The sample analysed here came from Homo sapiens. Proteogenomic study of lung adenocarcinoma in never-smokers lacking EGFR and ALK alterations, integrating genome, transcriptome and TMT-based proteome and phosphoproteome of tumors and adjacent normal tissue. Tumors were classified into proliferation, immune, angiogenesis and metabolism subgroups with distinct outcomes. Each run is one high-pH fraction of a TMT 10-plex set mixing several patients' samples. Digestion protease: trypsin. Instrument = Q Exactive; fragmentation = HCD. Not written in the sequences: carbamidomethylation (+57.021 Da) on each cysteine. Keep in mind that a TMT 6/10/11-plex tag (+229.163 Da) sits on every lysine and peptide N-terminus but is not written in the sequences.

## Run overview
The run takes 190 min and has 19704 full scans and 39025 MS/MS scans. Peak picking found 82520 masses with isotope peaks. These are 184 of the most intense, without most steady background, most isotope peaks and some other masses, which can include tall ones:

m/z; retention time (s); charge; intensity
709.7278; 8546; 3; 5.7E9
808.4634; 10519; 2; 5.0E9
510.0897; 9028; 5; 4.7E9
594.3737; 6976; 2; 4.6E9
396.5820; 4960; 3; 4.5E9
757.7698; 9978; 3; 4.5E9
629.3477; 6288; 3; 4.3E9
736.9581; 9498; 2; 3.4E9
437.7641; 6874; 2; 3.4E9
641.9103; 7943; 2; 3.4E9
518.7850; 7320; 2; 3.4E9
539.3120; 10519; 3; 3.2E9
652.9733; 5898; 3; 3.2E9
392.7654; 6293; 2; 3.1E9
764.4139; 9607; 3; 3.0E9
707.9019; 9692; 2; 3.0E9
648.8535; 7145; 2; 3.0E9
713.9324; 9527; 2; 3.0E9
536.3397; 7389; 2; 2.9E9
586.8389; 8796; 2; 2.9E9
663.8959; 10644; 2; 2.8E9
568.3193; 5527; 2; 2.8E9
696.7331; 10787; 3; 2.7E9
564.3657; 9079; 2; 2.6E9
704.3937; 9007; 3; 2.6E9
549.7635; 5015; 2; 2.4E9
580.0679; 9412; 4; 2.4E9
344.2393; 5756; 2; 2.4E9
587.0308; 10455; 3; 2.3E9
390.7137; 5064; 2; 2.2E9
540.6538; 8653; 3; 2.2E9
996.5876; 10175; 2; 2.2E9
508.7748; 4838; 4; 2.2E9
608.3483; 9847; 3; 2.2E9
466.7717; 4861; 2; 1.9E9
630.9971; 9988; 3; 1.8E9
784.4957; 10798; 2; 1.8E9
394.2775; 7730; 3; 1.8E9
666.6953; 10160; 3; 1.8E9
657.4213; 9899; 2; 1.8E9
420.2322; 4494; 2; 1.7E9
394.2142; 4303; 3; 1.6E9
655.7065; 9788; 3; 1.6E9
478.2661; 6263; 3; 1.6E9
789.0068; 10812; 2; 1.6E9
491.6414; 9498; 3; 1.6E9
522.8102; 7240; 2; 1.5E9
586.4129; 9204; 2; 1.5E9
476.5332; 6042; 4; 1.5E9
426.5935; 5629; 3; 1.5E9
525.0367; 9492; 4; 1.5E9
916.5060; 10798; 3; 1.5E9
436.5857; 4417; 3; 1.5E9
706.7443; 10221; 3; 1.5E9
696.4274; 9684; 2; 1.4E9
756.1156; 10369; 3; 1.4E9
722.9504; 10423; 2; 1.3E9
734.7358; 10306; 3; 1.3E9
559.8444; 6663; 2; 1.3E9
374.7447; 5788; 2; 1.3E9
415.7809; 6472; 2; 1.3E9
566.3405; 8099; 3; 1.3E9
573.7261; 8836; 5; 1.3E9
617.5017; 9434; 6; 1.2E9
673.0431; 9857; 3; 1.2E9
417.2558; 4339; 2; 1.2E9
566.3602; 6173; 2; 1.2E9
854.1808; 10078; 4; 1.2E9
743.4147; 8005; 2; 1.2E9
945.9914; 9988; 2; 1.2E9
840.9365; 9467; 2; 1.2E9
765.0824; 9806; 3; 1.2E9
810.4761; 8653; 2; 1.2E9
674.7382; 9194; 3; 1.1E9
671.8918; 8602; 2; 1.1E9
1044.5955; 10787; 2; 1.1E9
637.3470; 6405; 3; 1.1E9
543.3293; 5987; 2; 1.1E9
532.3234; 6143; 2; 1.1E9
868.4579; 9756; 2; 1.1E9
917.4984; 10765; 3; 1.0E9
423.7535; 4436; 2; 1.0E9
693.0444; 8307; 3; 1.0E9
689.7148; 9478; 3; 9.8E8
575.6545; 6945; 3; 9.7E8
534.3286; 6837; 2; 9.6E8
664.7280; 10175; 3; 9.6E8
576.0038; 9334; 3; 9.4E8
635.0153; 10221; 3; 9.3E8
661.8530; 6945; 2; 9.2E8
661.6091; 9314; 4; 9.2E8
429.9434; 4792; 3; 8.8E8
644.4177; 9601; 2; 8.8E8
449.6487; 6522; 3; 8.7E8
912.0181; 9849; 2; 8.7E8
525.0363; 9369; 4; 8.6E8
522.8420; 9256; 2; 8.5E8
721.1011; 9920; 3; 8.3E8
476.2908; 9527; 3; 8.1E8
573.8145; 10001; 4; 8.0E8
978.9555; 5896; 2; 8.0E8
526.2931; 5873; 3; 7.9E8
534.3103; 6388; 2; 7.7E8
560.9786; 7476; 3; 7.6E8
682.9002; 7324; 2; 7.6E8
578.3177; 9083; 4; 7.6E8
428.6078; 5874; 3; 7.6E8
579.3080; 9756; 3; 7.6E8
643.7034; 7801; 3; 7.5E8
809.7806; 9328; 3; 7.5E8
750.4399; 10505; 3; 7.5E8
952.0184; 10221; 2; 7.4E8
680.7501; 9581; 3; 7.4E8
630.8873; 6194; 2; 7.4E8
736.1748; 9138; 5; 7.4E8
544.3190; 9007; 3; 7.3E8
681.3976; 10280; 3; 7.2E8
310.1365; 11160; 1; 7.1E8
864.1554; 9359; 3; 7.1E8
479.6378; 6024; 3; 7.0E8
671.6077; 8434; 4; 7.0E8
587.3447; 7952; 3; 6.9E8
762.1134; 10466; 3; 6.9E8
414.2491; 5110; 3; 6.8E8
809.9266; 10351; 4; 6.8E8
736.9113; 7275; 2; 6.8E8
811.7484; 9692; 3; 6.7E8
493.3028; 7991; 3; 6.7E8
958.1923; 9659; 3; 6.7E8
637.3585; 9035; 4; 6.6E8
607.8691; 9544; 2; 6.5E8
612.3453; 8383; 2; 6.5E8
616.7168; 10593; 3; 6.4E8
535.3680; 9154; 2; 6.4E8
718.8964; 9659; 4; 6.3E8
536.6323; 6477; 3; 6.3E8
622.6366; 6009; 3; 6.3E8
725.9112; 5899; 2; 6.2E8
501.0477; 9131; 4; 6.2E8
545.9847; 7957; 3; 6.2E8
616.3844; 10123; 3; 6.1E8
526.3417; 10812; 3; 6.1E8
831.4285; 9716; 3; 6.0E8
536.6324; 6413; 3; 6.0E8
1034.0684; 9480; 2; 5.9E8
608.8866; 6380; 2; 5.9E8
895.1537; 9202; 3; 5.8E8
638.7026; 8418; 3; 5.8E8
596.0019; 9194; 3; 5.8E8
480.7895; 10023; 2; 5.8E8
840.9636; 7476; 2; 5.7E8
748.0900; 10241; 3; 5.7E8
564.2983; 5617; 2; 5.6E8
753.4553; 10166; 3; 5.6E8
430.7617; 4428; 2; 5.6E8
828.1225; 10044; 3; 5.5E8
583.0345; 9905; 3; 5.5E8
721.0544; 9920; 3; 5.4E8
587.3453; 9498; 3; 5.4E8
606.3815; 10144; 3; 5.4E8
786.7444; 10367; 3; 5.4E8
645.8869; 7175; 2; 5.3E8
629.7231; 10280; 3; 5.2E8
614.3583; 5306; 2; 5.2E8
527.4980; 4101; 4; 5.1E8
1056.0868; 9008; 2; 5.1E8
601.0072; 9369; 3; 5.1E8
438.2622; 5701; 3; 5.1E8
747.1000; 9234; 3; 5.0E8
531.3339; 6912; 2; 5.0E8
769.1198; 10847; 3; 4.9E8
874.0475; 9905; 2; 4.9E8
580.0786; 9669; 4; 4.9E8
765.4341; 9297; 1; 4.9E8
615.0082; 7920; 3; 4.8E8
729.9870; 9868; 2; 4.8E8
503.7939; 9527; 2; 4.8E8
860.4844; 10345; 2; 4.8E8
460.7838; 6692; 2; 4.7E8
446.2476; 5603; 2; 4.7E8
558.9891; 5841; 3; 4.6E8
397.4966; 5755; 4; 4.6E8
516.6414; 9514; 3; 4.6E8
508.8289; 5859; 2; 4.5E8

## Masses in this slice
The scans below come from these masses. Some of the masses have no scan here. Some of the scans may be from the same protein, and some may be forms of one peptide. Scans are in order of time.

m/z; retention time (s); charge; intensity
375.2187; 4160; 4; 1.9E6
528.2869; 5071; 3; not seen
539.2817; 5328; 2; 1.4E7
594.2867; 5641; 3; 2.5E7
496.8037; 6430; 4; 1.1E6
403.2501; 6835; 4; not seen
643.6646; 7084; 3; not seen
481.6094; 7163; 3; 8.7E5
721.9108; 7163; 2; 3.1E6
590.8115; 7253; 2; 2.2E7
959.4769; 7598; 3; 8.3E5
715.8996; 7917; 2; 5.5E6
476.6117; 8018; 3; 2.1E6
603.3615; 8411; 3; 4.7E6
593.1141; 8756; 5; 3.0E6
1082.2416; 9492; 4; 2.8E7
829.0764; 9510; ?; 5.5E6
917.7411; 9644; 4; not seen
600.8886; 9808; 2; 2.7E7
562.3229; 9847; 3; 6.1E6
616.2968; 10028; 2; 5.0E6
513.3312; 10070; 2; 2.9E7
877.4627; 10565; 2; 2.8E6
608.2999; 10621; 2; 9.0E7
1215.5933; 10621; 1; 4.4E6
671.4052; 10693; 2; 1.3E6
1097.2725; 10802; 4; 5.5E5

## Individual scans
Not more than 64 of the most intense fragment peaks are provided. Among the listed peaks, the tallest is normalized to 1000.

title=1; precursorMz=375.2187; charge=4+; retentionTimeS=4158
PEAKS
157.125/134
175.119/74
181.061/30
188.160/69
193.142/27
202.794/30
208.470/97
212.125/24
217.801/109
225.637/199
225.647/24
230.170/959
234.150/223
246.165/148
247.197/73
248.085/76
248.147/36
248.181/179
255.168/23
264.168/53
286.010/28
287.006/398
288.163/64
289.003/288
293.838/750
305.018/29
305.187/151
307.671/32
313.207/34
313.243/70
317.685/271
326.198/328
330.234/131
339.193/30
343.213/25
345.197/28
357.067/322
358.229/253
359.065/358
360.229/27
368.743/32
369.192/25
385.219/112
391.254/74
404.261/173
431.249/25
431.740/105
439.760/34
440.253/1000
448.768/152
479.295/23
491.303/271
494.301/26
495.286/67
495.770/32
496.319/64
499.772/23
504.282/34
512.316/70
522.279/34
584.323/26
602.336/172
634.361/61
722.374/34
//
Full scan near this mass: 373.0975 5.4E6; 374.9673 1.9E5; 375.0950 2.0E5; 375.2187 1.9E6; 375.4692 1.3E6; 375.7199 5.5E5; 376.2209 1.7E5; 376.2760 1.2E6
Identified fragments: b3^3 (217.801), cleaved tag (230.170), b2^2 (248.147), b5^3 (293.838), b3-NH3^2 (317.685), b3^2 (326.198), a1 (330.234), b1 (358.229), int RLD (385.219), b5-H2O^2 (431.249), b5-NH3^2 (431.740), b5^2 (440.253), y2 (491.303), b2 (495.286), b6-NH3^2 (495.770), b6^2 (504.282), int HRLD (522.279), y3-NH3 (602.336), b3-NH3 (634.361)
Best candidate: QHRLDQDK
Confidence: 0.50
Source protein: TNF receptor-associated factor 2 (TRAF2, Q12933), if the peptide is right

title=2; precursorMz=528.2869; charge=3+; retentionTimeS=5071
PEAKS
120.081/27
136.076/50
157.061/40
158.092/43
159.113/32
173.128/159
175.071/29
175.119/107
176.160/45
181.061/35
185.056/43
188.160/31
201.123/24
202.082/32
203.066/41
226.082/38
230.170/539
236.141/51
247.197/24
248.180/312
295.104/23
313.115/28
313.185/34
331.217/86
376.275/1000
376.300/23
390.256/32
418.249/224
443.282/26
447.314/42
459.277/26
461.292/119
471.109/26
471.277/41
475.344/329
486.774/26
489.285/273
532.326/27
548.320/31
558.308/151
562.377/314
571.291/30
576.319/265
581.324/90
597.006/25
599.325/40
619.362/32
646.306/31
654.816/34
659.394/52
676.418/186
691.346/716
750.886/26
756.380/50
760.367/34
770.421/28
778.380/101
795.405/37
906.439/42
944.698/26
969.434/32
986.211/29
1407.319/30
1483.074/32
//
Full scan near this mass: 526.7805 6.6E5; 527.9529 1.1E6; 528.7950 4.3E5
Identified fragments: int SD-CO (175.071), int SD-H2O (185.056), int NS (202.082), int SD (203.066), cleaved tag (230.170), b1 (331.217), y1 (376.275), a2 (390.256), b2 (418.249), a3 (461.292), b3-H2O (471.277), y2 (475.344), b3 (489.285), a4 (548.320), b4-H2O (558.308), y3 (562.377), b4 (576.319), y4-NH3 (659.394), y4 (676.418), b5 (691.346), b6-H2O (760.367), b6 (778.380), b7 (906.439)
Best candidate: TSASDSQNSVK as its M+1 isotope
Confidence: 0.99
Source protein: DNA excision repair protein ERCC-5 (ERCC5, P28715)

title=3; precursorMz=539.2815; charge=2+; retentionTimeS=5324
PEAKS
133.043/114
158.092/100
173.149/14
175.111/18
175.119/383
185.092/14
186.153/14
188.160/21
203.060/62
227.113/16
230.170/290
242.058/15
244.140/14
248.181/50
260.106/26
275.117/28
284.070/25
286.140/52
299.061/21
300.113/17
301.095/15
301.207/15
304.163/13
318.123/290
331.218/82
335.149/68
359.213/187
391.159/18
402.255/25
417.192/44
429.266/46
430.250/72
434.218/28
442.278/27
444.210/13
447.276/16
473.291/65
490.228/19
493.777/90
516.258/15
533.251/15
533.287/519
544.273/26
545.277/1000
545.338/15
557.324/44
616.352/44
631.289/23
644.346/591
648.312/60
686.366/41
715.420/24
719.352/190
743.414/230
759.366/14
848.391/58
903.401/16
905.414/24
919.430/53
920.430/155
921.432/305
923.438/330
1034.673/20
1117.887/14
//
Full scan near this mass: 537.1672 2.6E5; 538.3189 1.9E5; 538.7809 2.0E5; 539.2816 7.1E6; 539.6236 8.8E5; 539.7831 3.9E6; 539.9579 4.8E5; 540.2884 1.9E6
Identified fragments: imm(C(cam)) (133.043), y1-NH3 (158.092), y1 (175.119), cleaved tag (230.170), int VC (260.106), int ADV (286.140), y2-NH3 (318.123), a1 (331.218), y2 (335.149), b1 (359.213), a2 (402.255), y3-NH3 (417.192), b2 (430.250), y3 (434.218), y4-NH3 (516.258), y4 (533.287), b3 (545.277), a4 (616.352), y5-NH3 (631.289), b4 (644.346), y5 (648.312), a5 (715.420), y6 (719.352), b5 (743.414)
Best candidate: EADVVCR
Confidence: 0.99
Source protein: Scavenger receptor cysteine-rich type 1 protein M130 (CD163, Q86VB7)

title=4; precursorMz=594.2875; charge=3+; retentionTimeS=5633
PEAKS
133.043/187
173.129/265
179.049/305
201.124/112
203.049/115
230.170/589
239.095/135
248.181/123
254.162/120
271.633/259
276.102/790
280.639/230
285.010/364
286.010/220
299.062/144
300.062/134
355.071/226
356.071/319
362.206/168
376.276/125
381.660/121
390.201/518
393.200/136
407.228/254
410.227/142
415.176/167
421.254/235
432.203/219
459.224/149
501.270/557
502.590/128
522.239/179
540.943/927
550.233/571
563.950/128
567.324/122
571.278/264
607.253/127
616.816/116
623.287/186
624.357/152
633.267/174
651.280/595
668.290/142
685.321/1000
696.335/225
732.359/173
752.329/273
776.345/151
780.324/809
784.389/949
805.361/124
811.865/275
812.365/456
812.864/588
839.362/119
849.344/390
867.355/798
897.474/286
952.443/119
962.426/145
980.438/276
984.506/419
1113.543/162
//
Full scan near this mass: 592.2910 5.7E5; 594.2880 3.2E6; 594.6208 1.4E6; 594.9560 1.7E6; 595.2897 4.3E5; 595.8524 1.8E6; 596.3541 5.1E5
Identified fragments: imm(C(cam)) (133.043), int SL-CO (173.129), y1 (179.049), int SL (201.124), cleaved tag (230.170), int RP (254.162), y2 (276.102), a1 (362.206), b1 (390.201), y3-NH3 (415.176), y3 (432.203), y8^2 (501.270), a2 (522.239), b2 (550.233), y4-NH3 (571.278), a3 (623.287), b3-H2O (633.267), b3 (651.280), y5-NH3 (685.321), y11^2 (696.335), a4 (752.329), b4 (780.324), y6-NH3 (784.389), a5 (839.362), b5-H2O (849.344), b5 (867.355), y7-NH3 (897.474), a6 (952.443), b6-H2O (962.426), b6 (980.438), y8-NH3 (984.506), y9-NH3 (1113.543)
Best candidate: CCTESLVNRRPC
Confidence: 0.99
Source protein: Albumin (ALB, P02768)

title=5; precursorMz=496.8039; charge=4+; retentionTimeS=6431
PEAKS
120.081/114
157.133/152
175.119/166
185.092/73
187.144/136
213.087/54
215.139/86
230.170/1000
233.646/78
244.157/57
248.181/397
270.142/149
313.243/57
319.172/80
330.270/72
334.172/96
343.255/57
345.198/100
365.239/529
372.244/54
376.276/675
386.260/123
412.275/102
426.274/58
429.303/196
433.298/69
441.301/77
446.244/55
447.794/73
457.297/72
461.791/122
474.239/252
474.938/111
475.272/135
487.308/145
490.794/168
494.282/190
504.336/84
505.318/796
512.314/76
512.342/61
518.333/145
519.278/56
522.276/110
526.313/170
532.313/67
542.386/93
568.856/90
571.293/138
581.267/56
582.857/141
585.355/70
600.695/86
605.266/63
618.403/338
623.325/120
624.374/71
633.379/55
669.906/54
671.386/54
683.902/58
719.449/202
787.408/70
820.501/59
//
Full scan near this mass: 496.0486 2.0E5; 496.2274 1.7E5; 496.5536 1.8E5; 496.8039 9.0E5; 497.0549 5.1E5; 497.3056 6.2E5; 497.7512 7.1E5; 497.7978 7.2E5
Identified fragments: cleaved tag (230.170), y2-H2O^2 (244.157), b1 (343.255), y1 (376.276), y6^2 (475.272), y2-H2O (487.308), y2 (505.318), b5^2 (518.333), b6^2 (582.857), y3 (618.403), b7-H2O^2 (624.374), b7^2 (633.379), b8^2 (683.902), y4 (719.449), y5 (820.501)
Best candidate: LAKTYETTLEK
Confidence: 0.99
Source protein: Albumin (ALB, P02768)

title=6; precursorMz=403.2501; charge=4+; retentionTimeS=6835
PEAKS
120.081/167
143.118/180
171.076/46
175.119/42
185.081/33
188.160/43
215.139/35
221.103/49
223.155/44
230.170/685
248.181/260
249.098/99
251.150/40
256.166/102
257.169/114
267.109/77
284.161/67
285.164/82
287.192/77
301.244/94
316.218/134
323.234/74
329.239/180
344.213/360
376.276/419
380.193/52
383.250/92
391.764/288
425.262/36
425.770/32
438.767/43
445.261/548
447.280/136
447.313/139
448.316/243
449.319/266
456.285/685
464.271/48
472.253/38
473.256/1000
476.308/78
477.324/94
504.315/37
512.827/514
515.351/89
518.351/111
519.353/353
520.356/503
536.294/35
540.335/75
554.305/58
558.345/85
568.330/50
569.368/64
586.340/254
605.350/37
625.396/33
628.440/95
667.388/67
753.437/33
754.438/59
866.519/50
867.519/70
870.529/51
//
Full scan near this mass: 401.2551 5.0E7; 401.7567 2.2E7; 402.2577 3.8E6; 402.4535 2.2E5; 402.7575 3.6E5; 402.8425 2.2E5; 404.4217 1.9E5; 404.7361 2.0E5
Identified fragments: int HI-CO (223.155), cleaved tag (230.170), int EH-H2O (249.098), int HI (251.150), int EH (267.109), b1 (287.192), a2 (316.218), y3^2 (323.234), b2 (344.213), y1 (376.276), int LEH (380.193), y4-NH3^2 (383.250), y4^2 (391.764), a3 (445.261), y5-H2O^2 (447.280), y5^2 (456.285), b3 (473.256), y6-NH3^2 (504.315), y6^2 (512.827), y2-NH3 (515.351), int EHIR (536.294), a4 (558.345), b4-H2O (568.330), y7^2 (569.368), b4 (586.340), y3-NH3 (628.440)
Best candidate: GGELLEHIRK
Confidence: 0.99
Source protein: Ribosomal protein S6 kinase alpha-4 (RPS6KA4, O75676)

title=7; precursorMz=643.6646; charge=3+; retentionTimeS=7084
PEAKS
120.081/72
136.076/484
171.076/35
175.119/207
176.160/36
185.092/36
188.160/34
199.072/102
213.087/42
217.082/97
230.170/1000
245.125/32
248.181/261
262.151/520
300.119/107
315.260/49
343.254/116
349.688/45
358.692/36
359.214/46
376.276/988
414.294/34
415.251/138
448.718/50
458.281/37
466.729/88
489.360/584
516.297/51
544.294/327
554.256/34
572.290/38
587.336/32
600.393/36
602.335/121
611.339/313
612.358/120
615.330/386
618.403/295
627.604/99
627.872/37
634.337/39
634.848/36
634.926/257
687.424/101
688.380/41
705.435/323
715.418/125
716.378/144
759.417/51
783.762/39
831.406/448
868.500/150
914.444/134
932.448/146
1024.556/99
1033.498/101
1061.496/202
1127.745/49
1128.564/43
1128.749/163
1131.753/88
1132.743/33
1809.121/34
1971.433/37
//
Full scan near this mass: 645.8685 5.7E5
Identified fragments: imm(Y) (136.076), int TD-H2O (199.072), int TD (217.082), cleaved tag (230.170), y1 (376.276), b2 (415.251), y2 (489.360), a3 (516.297), b3 (544.294), a4 (587.336), y3-H2O (600.393), b4 (615.330), y3 (618.403), y4-H2O (687.424), a5 (688.380), y4 (705.435), b5 (716.378), b6 (831.406), y5 (868.500), b7-H2O (914.444), b7 (932.448), a8 (1033.498), b8 (1061.496)
Best candidate: GQEATDTEYSEIK
Confidence: 0.99
Source protein: Sialic acid-binding Ig-like lectin 9 (SIGLEC9, Q9Y336)

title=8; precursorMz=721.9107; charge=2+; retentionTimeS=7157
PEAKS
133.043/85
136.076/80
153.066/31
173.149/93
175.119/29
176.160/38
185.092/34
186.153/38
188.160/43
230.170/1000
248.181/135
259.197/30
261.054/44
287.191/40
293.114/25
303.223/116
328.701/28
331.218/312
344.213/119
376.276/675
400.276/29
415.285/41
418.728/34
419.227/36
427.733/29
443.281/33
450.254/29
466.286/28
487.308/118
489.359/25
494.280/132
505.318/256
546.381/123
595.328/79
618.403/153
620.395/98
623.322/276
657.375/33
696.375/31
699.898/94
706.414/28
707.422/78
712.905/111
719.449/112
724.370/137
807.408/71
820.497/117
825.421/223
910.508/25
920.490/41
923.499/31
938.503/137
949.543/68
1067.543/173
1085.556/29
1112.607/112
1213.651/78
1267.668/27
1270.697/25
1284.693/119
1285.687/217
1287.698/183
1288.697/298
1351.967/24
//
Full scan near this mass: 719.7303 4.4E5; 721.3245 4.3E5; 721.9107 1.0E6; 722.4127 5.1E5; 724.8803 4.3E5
Relative to scan 5, this peptide measures about 541.38 Da lighter. Shared peaks include scan 5's y1, y2, y3, y4 and y5.
Identified fragments: imm(Y) (136.076), cleaved tag (230.170), int YE (293.114), a1 (303.223), b1 (331.218), y1 (376.276), a2 (466.286), y2-H2O (487.308), b2 (494.280), y2 (505.318), a3 (595.328), y3 (618.403), b3 (623.322), a4 (696.375), prec-H2O^2 (712.905), y4 (719.449), b4 (724.370), b5-H2O (807.408), y5 (820.497), b5 (825.421), a6 (910.508), b6-H2O (920.490), b6 (938.503), y6 (949.543), b7 (1067.543), y7 (1112.607)
Best candidate: TYETTLEK
Confidence: 0.99
Source protein: Albumin (ALB, P02768)

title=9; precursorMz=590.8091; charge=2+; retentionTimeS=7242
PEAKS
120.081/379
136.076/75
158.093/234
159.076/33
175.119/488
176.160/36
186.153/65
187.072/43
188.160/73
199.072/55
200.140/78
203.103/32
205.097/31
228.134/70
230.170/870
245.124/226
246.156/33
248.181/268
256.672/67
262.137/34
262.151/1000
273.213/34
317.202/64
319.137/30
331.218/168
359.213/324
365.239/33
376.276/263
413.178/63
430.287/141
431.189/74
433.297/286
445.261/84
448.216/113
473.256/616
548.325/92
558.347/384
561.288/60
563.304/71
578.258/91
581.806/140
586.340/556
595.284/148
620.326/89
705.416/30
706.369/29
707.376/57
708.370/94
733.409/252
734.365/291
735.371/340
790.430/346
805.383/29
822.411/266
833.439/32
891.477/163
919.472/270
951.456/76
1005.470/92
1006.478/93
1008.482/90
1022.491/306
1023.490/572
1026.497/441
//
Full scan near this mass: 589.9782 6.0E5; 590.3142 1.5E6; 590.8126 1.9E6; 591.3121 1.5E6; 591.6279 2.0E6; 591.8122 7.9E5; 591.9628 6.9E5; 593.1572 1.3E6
Identified fragments: imm(F) (120.081), y1-NH3 (158.093), int GE-CO (159.076), y1 (175.119), int GE (187.072), int NI-CO (200.140), int FG (205.097), int NI (228.134), cleaved tag (230.170), y2-NH3 (245.124), y2 (262.151), a1 (331.218), b1 (359.213), y4-NH3 (431.189), a2 (445.261), y4 (448.216), b2 (473.256), a3 (558.347), y5-NH3 (578.258), prec-H2O^2 (581.806), b3 (586.340), y5 (595.284), a4 (705.416), y6 (708.370), b4 (733.409), b5 (790.430), y7-NH3 (805.383), y7 (822.411), a6 (891.477), b6 (919.472)
Best candidate: ENIFGESR
Confidence: 0.99
Source protein: Protein kinase C delta type (PRKCD, Q05655)

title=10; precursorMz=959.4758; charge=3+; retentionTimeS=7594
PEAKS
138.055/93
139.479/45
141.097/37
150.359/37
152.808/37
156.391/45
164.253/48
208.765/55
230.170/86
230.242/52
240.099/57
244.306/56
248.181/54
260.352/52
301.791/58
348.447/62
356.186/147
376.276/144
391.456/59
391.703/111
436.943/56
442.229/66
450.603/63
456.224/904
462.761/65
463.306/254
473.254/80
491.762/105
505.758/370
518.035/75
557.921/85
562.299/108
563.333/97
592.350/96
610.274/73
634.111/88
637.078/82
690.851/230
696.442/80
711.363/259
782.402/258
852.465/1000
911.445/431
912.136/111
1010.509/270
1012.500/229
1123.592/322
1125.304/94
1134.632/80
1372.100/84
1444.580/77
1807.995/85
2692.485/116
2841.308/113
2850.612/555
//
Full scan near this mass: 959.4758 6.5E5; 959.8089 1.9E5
Identified fragments: cleaved tag (230.170), b4^2 (356.186), y1 (376.276), b5^2 (391.703), b6^2 (456.224), y2 (463.306), b2 (473.254), b7^2 (505.758), b8^2 (562.299), y3 (592.350), b10^2 (690.851), b4 (711.363), b5 (782.402), y5 (852.465), b6 (911.445), b7 (1010.509), y6 (1012.500), b8 (1123.592)
Best candidate: NETHAEVLEQQNELCPYESK
Confidence: 0.99
Source protein: DNA excision repair protein ERCC-5 (ERCC5, P28715)

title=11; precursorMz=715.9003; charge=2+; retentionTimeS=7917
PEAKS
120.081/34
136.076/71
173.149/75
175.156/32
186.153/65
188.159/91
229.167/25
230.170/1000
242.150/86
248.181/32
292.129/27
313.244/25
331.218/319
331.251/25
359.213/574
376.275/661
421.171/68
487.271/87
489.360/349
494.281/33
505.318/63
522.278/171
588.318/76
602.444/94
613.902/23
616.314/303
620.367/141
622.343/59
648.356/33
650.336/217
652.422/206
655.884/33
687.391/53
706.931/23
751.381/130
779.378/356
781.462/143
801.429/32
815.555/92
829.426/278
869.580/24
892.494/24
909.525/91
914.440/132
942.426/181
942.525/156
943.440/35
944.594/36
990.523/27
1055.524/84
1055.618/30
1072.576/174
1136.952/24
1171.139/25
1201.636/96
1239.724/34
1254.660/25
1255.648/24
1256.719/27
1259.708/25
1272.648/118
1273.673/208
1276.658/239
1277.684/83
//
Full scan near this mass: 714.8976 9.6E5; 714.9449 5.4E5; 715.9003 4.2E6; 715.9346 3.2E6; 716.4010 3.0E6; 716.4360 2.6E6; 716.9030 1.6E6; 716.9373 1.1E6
Identified fragments: imm(Y) (136.076), cleaved tag (230.170), int YQ (292.129), a1 (331.218), b1 (359.213), y1 (376.275), int YQE (421.171), y2 (489.360), a2 (494.281), b2 (522.278), a3 (622.343), b3 (650.336), y3 (652.422), a4 (751.381), b4 (779.378), y4 (781.462), y5-NH3 (892.494), y5 (909.525), b6 (1055.524)
Best candidate: EYQEYLK
Confidence: 0.99
Source protein: RNA guanine-N7 methyltransferase activating subunit (RAMAC, Q9BTL3) (or a close relative)

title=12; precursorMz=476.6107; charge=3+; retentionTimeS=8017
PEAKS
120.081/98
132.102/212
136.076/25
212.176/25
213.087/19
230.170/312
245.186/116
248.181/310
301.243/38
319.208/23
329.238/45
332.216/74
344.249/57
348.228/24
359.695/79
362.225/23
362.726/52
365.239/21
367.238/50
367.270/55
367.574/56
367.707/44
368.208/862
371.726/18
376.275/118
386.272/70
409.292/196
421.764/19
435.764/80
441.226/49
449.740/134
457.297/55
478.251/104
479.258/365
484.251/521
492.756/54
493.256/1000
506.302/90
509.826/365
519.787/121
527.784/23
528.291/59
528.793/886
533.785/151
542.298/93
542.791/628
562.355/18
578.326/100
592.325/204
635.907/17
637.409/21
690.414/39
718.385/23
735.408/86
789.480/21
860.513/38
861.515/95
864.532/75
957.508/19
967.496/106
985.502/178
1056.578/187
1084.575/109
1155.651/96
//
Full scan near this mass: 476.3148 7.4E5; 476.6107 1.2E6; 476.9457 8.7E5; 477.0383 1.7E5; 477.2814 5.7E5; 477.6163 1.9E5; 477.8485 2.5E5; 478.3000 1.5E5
Identified fragments: y1 (132.102), imm(Y) (136.076), int PD (213.087), cleaved tag (230.170), y2 (245.186), b4-NH3^2 (359.695), b4^2 (368.208), b1 (386.272), b5-NH3^2 (441.226), b5^2 (449.740), b6-H2O^2 (484.251), b6^2 (493.256), b2-NH3 (506.302), b7-H2O^2 (533.785), b7^2 (542.791), b8^2 (592.325), b4-NH3 (718.385), b4 (735.408), a6 (957.508), b6-H2O (967.496), b6 (985.502), a7 (1056.578), b7 (1084.575)
Best candidate: RHPDYSVVLL
Confidence: 0.99
Source protein: Albumin (ALB, P02768)

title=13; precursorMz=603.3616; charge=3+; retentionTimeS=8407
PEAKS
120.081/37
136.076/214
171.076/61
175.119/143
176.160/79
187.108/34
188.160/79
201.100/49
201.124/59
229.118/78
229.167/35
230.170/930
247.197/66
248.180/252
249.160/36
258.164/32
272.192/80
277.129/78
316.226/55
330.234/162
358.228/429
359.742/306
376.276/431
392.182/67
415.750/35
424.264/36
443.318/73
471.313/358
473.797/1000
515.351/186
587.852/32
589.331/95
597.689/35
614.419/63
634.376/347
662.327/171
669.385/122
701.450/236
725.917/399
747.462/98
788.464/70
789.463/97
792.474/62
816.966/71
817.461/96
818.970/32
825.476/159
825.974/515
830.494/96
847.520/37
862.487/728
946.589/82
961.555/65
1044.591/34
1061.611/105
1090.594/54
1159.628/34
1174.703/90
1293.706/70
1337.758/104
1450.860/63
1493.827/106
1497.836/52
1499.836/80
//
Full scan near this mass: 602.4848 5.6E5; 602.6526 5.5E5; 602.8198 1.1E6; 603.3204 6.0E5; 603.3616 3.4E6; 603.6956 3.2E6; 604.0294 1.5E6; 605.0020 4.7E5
Identified fragments: imm(Y) (136.076), int SV (187.108), int LD-CO (201.124), int LD (229.118), cleaved tag (230.170), y3^2 (316.226), a1 (330.234), b1 (358.228), y4^2 (359.742), y1 (376.276), int YLD (392.182), y5-NH3^2 (415.750), y5^2 (424.264), a2 (443.318), b2 (471.313), y6^2 (473.797), y2-NH3 (515.351), y8^2 (587.852), prec-NH3^3 (597.689), y3-NH3 (614.419), b3 (634.376), y9^2 (669.385), y4-NH3 (701.450), b4 (747.462), y5-NH3 (830.494), y5 (847.520), b5 (862.487), y6 (946.589), b6 (961.555), y7-NH3 (1044.591), y7 (1061.611), b7 (1090.594), b8-H2O (1159.628), y8 (1174.703), y9 (1337.758)
Best candidate: QLYLDVESVRK
Confidence: 0.99
Source protein: ELMO domain-containing protein 2 (ELMOD2, Q8IZ81)

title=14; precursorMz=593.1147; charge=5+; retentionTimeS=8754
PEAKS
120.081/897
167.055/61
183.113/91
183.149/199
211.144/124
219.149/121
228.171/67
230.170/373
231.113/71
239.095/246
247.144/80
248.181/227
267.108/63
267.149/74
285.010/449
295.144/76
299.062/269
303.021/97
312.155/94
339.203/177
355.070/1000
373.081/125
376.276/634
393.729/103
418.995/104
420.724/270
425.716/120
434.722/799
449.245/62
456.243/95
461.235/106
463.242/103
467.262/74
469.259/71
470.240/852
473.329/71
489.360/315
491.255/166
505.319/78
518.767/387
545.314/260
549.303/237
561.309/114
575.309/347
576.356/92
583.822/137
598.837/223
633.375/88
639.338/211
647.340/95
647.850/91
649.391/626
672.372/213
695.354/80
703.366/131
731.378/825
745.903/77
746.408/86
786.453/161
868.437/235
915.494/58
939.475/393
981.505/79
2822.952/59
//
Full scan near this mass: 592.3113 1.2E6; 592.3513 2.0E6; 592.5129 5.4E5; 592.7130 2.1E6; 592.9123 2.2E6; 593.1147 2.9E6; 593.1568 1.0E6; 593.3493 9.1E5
Identified fragments: imm(F) (120.081), int PL-CO (183.149), int PL (211.144), int FV-CO (219.149), cleaved tag (230.170), int FV (247.144), int EH (267.108), int FF-CO (267.149), int FF (295.144), int PLQ (339.203), y1 (376.276), y4^2 (393.729), b6-H2O^2 (425.716), b6^2 (434.722), y5-H2O^2 (449.245), b7-H2O^2 (461.235), int PLQQ (467.262), b7^2 (470.240), y2 (489.360), b8^2 (518.767), b3 (545.314), b9^2 (575.309), b10^2 (639.338), y3 (649.391), b11^2 (703.366), b5 (731.378), y4 (786.453), b6 (868.437), y5 (915.494), b7 (939.475)
Best candidate: SLDADHAPLQQFFVVM[+15.9949]EHCLK as its M+2 isotope
Confidence: 0.90
Source protein: RUN and FYVE domain-containing protein 1 (RUFY1, Q96T51)

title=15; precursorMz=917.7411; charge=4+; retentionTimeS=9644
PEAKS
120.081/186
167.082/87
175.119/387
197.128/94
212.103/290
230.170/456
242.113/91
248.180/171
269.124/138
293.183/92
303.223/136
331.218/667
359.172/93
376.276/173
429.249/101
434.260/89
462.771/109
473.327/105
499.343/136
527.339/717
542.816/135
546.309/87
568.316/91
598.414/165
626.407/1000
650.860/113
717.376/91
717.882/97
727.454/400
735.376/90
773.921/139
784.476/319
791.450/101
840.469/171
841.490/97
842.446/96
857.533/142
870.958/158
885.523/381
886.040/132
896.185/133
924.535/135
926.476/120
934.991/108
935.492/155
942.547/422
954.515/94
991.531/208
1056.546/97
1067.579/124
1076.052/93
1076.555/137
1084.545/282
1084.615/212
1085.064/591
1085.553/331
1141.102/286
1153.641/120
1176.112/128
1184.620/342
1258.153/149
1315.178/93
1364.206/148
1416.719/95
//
Identified fragments: imm(F) (120.081), y1 (175.119), int PV (197.128), int PN (212.103), cleaved tag (230.170), int GPN (269.124), a1 (303.223), b1 (331.218), int PNF (359.172), y8^2 (429.249), a3 (499.343), b3 (527.339), y10^2 (542.816), a4 (598.414), b4 (626.407), y13^2 (717.376), y13^2 13C (717.882), b5 (727.454), y14^2 (773.921), b6 (784.476), y8-NH3 (840.469), y15^2 (842.446), a7 (857.533), y16^2 (870.958), b7 (885.523), b8-H2O (924.535), y17-NH3^2 (926.476), y17^2 (934.991), y17^2 13C (935.492), b8 (942.547), y9-NH3 (954.515), y18^2 (991.531), y20-NH3^2 (1076.052), y20-NH3^2 13C (1076.555), y10 (1084.615), y21^2 (1141.102), b10 (1153.641), y22-NH3^2 (1176.112), y22^2 (1184.620), y23^2 (1258.153), y24^2 (1315.178), y13-NH3 (1416.719)
Best candidate: TPVVTGTGPNFSLGELQGHLAYDLNPASTGLRR
Confidence: 0.98
Source protein: Nuclear factor 1 C-type (NFIC, P08651)

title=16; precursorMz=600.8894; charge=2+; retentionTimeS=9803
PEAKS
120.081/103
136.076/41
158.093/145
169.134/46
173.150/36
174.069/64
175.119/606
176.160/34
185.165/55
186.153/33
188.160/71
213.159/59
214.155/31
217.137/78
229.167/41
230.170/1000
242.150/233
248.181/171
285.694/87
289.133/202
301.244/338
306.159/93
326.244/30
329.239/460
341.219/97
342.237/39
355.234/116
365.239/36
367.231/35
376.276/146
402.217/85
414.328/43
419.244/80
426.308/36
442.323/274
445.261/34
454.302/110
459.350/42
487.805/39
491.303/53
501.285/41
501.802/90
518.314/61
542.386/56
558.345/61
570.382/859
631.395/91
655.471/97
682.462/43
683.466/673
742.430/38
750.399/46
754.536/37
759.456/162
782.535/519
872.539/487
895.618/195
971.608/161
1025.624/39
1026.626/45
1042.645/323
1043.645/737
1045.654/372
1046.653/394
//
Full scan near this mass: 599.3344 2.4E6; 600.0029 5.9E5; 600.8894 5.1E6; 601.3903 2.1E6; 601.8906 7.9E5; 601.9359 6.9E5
Identified fragments: y1-NH3 (158.093), y1 (175.119), int IV-CO (185.165), int IV (213.159), int IQ-CO (214.155), cleaved tag (230.170), int IQ (242.150), y2-NH3 (289.133), a1 (301.244), y2 (306.159), int IVL (326.244), b1 (329.239), int QIV (341.219), int IQI (355.234), y3-NH3 (402.217), a2 (414.328), y3 (419.244), b2 (442.323), int IQIV (454.302), y4-NH3 (501.285), y4 (518.314), a3 (542.386), b3 (570.382), y5 (631.395), a4 (655.471), b4 (683.466), y6-NH3 (742.430), a5 (754.536), y6 (759.456), b5 (782.535), y7 (872.539), b6 (895.618)
Best candidate: VIQIVLMR
Confidence: 0.99
Source protein: Protein kinase C delta type (PRKCD, Q05655)

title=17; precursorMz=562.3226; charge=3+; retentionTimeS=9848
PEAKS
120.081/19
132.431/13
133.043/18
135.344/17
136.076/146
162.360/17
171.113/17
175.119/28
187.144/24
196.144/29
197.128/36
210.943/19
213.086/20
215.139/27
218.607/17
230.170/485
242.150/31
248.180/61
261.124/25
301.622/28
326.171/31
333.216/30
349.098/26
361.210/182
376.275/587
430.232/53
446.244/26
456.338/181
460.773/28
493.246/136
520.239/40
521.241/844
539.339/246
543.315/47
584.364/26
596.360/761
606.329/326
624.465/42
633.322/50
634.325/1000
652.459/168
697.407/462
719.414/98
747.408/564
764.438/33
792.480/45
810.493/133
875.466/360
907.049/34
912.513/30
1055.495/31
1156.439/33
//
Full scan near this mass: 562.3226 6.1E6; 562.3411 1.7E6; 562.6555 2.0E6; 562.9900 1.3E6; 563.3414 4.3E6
Identified fragments: imm(C(cam)) (133.043), imm(Y) (136.076), int IT-CO (187.144), int IT-H2O (197.128), int IT (215.139), cleaved tag (230.170), int LQ (242.150), a1 (333.216), b1 (361.210), y1 (376.275), y6-H2O^2 (460.773), a2 (493.246), b2 (521.241), y2 (539.339), y3 (596.360), a3 (606.329), b3 (634.325), y4 (697.407), a4 (719.414), b4 (747.408), y5-H2O (792.480), y5 (810.493), b5 (875.466)
Best candidate: MCLLQITGYK
Confidence: 0.99
Source protein: ELMO domain-containing protein 2 (ELMOD2, Q8IZ81)

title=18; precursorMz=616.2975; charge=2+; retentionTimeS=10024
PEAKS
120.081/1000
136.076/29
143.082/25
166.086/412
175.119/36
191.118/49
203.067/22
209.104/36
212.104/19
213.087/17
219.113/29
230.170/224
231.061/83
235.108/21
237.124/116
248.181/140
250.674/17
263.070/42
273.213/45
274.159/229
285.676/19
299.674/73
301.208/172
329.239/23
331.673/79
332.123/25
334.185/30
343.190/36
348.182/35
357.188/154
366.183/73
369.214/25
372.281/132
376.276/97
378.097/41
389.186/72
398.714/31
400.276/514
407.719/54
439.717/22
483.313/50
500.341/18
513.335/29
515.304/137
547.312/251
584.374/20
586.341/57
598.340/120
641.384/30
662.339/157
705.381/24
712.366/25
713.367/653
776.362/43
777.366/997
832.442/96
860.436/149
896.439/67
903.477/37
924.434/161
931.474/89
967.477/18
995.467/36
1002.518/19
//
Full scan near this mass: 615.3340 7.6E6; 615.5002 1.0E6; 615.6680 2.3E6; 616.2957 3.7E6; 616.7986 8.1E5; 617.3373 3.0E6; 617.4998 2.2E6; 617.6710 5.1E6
Identified fragments: imm(F) (120.081), int AA (143.082), y1 (166.086), int DD-CO (203.067), y2-H2O (219.113), cleaved tag (230.170), int DD (231.061), y2 (237.124), int M[+15.9949]D (263.070), a1 (273.213), b1 (301.208), a2 (372.281), int M[+15.9949]DD (378.097), b2 (400.276), b3-CH4SO (483.313), b3 (547.312), b4-CH4SO (598.340), b4 (662.339), b5-CH4SO (713.367), b5 (777.366), b6-CH4SO (860.436), a6 (896.439), b6 (924.434), b7-CH4SO (931.474), a7 (967.477), b7 (995.467)
Best candidate: AVM[+15.9949]DDFAAF
Confidence: 0.99
Source protein: Albumin (ALB, P02768)

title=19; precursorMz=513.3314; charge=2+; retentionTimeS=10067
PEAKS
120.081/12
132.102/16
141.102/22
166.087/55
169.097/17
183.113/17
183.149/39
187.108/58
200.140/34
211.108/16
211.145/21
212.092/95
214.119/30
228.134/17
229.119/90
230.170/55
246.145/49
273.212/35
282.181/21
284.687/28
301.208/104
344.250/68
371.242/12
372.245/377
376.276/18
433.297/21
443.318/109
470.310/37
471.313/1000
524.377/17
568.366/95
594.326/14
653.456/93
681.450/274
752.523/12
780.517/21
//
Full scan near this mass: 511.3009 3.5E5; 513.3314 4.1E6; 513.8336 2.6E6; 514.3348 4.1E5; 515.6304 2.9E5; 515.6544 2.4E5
Identified fragments: y1 (132.102), int PI-CO (183.149), int PI (211.145), int VN (214.119), y2-H2O (228.134), y2-NH3 (229.119), cleaved tag (230.170), y2 (246.145), a1 (273.212), b1 (301.208), a2 (344.250), b2 (372.245), a3 (443.318), b3 (471.313), b4 (568.366), a5 (653.456), b5 (681.450), a6 (752.523), b6 (780.517)
Best candidate: AAVPIVNL
Confidence: 0.99
Source protein: Collagen alpha-1(XVIII) chain (COL18A1, P39060)

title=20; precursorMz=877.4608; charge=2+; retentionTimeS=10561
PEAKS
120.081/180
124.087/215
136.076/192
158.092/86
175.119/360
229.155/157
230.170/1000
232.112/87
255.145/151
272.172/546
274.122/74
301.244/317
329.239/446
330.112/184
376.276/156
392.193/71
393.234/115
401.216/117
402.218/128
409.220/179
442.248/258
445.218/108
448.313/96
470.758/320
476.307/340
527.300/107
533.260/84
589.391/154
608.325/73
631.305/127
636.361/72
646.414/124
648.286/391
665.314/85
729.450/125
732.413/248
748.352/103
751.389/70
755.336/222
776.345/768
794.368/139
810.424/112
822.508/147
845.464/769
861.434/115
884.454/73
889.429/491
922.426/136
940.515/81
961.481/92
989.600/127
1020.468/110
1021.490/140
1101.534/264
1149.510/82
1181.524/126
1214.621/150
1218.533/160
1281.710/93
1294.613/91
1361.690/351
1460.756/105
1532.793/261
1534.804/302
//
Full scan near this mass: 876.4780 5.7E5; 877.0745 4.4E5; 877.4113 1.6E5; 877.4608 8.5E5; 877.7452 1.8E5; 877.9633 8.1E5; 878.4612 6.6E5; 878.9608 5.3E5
Identified fragments: imm(F) (120.081), imm(Y) (136.076), y1-NH3 (158.092), y1 (175.119), cleaved tag (230.170), a1 (301.244), b1 (329.239), y3-NH3 (392.193), y3 (409.220), a2 (448.313), b2 (476.307), b3 (589.391), y10-NH3^2 (631.305), b4 (646.414), b5-CH4SO (729.450), prec-CH4SO^2 (845.464), b6 (940.515), y7 (961.481), b7-CH4SO (989.600), y9-CH4SO (1101.534), y10-CH4SO (1214.621), b9-CH4SO (1281.710), y11-CH4SO (1361.690)
Best candidate: VFLGM[+15.9949]FLYEYAR
Confidence: 0.99
Source protein: Albumin (ALB, P02768)

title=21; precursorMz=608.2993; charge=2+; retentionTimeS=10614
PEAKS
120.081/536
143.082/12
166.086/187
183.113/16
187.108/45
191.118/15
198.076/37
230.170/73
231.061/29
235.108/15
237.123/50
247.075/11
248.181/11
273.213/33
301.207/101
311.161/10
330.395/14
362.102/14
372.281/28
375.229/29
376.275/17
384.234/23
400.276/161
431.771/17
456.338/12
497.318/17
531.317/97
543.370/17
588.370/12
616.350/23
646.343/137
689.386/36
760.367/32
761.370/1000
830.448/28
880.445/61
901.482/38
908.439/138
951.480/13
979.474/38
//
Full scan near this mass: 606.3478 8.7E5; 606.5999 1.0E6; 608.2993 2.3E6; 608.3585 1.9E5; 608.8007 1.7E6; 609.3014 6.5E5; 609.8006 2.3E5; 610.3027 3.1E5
Against scan 18, this peptide measures about 16.00 Da lighter. The peaks in common include scan 18's b1, b2, y1 and y2. Shifted by that mass: that scan's b3 to 531.317, b4 to 646.343, b5 to 761.370, b6 to 908.439, b7 to 979.474.
Identified fragments: imm(F) (120.081), int AA (143.082), y1 (166.086), cleaved tag (230.170), int DD (231.061), y2 (237.123), int MD (247.075), a1 (273.213), b1 (301.207), int MDD (362.102), a2 (372.281), b2 (400.276), b3 (531.317), b4 (646.343), b5 (761.370), a6 (880.445), b6 (908.439), a7 (951.480), b7 (979.474)
Best candidate: AVMDDFAAF
Confidence: 0.99
Source protein: Albumin (ALB, P02768)

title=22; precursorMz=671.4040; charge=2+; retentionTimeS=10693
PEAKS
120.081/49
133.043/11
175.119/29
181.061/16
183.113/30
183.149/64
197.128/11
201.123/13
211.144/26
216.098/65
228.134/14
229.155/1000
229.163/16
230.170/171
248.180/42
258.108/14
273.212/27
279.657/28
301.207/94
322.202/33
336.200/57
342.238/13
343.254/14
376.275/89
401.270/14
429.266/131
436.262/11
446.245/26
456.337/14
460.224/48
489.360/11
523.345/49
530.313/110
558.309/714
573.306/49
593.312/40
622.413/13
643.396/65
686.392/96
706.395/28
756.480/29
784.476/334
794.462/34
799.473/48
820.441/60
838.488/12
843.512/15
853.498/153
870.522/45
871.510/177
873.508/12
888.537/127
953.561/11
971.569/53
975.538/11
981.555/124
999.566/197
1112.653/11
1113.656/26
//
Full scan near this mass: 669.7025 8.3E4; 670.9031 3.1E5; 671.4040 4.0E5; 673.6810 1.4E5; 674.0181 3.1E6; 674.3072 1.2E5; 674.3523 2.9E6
Identified fragments: none
Best candidate: unidentified

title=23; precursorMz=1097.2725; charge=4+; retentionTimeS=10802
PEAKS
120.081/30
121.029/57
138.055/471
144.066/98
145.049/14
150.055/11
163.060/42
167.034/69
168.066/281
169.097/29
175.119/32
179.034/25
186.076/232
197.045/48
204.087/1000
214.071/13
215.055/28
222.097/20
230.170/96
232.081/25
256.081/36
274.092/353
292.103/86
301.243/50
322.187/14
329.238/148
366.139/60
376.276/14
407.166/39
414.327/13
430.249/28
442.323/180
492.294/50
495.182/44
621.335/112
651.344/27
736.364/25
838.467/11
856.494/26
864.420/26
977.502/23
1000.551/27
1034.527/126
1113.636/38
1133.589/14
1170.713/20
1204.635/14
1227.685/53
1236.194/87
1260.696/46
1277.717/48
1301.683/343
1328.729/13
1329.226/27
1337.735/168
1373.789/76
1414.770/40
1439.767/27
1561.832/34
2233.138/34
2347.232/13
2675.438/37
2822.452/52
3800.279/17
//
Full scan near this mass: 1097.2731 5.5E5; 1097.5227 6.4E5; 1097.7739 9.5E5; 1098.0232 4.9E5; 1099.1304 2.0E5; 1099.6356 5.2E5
Identified fragments: imm(F) (120.081), ox HexNAc fragment (138.055), ox HexNAc fragment (144.066), ox HexNAc-2H2O (168.066), int PA (169.097), y1 (175.119), ox HexNAc-H2O (186.076), ox HexNAc (204.087), cleaved tag (230.170), ox NeuAc-H2O (274.092), ox NeuAc (292.103), a1 (301.243), y2 (322.187), b1 (329.238), ox HexHexNAc (366.139), a2 (414.327), b2 (442.323), y4 (492.294), y5 (621.335), y12^2 (651.344), y6 (736.364), y7 (864.420), y8 (977.502), y9 (1034.527), y10 (1133.589), b9 (1170.713), y11 (1204.635), Y0^2 (1236.194), y12 (1301.683), Y1^2 (1337.735), y13 (1414.770), y14 (1561.832)
Best candidate: VLPN[+1913.6770]GSLFLPAVGIQDEGIFR as its M+1 isotope
Confidence: 0.90
Source protein: Advanced glycosylation end product-specific receptor (AGER, Q15109)

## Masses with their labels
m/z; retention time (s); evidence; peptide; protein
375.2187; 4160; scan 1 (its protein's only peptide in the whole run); QHRLDQDK (uncertain); TRAF2, if the peptide is right (rests on one peptide)
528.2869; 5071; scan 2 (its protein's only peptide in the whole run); TSASDSQNSVK as its M+1 isotope; ERCC5 (rests on one peptide)
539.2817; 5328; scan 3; EADVVCR; CD163
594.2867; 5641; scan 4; CCTESLVNRRPC; ALB
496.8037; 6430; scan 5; LAKTYETTLEK; ALB
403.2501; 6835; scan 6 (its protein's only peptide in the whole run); GGELLEHIRK; RPS6KA4 (rests on one peptide)
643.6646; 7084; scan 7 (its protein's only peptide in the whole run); GQEATDTEYSEIK; SIGLEC9 (rests on one peptide)
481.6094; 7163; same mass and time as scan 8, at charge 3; TYETTLEK; ALB
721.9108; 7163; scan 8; TYETTLEK; ALB
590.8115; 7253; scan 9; ENIFGESR; PRKCD
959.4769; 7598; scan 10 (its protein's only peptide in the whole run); NETHAEVLEQQNELCPYESK; ERCC5 (rests on one peptide)
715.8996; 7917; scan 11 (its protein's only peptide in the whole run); EYQEYLK; RAMAC (or a close relative) (rests on one peptide)
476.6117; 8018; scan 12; RHPDYSVVLL; ALB
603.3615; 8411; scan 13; QLYLDVESVRK; ELMOD2
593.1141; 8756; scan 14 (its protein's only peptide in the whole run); SLDADHAPLQQFFVVM[+15.9949]EHCLK as its M+2 isotope; RUFY1 (rests on one peptide)
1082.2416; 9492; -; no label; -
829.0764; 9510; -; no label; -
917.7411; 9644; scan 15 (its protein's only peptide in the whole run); TPVVTGTGPNFSLGELQGHLAYDLNPASTGLRR; NFIC (rests on one peptide)
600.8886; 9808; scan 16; VIQIVLMR; PRKCD
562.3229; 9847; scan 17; MCLLQITGYK; ELMOD2
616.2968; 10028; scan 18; AVM[+15.9949]DDFAAF; ALB
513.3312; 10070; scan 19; AAVPIVNL; COL18A1
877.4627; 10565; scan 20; VFLGM[+15.9949]FLYEYAR; ALB
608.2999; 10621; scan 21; AVMDDFAAF; ALB
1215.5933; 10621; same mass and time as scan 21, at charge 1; AVMDDFAAF; ALB
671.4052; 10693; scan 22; no label; -
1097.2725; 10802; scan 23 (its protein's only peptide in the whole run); VLPN[+1913.6770]GSLFLPAVGIQDEGIFR as its M+1 isotope; AGER (rests on one peptide)

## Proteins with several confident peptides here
- Scans 2 and 10: 2 peptides of DNA excision repair protein ERCC-5 (ERCC5, P28715). These scans cover residues 536-555 and 1124-1134 of its 1186 residues.
- Scans 4, 5, 8, 12, 18, 20 and 21: 6 peptides of Albumin (ALB, P02768). These scans cover residues 349-370, 373-383, 500-511 and 570-578 of its 609 residues.
- Scans 9 and 16: 2 peptides of Protein kinase C delta type (PRKCD, Q05655). These scans cover residues 68-75 and 497-504 of its 676 residues.
- Scans 13 and 17: 2 peptides of ELMO domain-containing protein 2 (ELMOD2, Q8IZ81). These scans cover residues 97-117 of its 293 residues.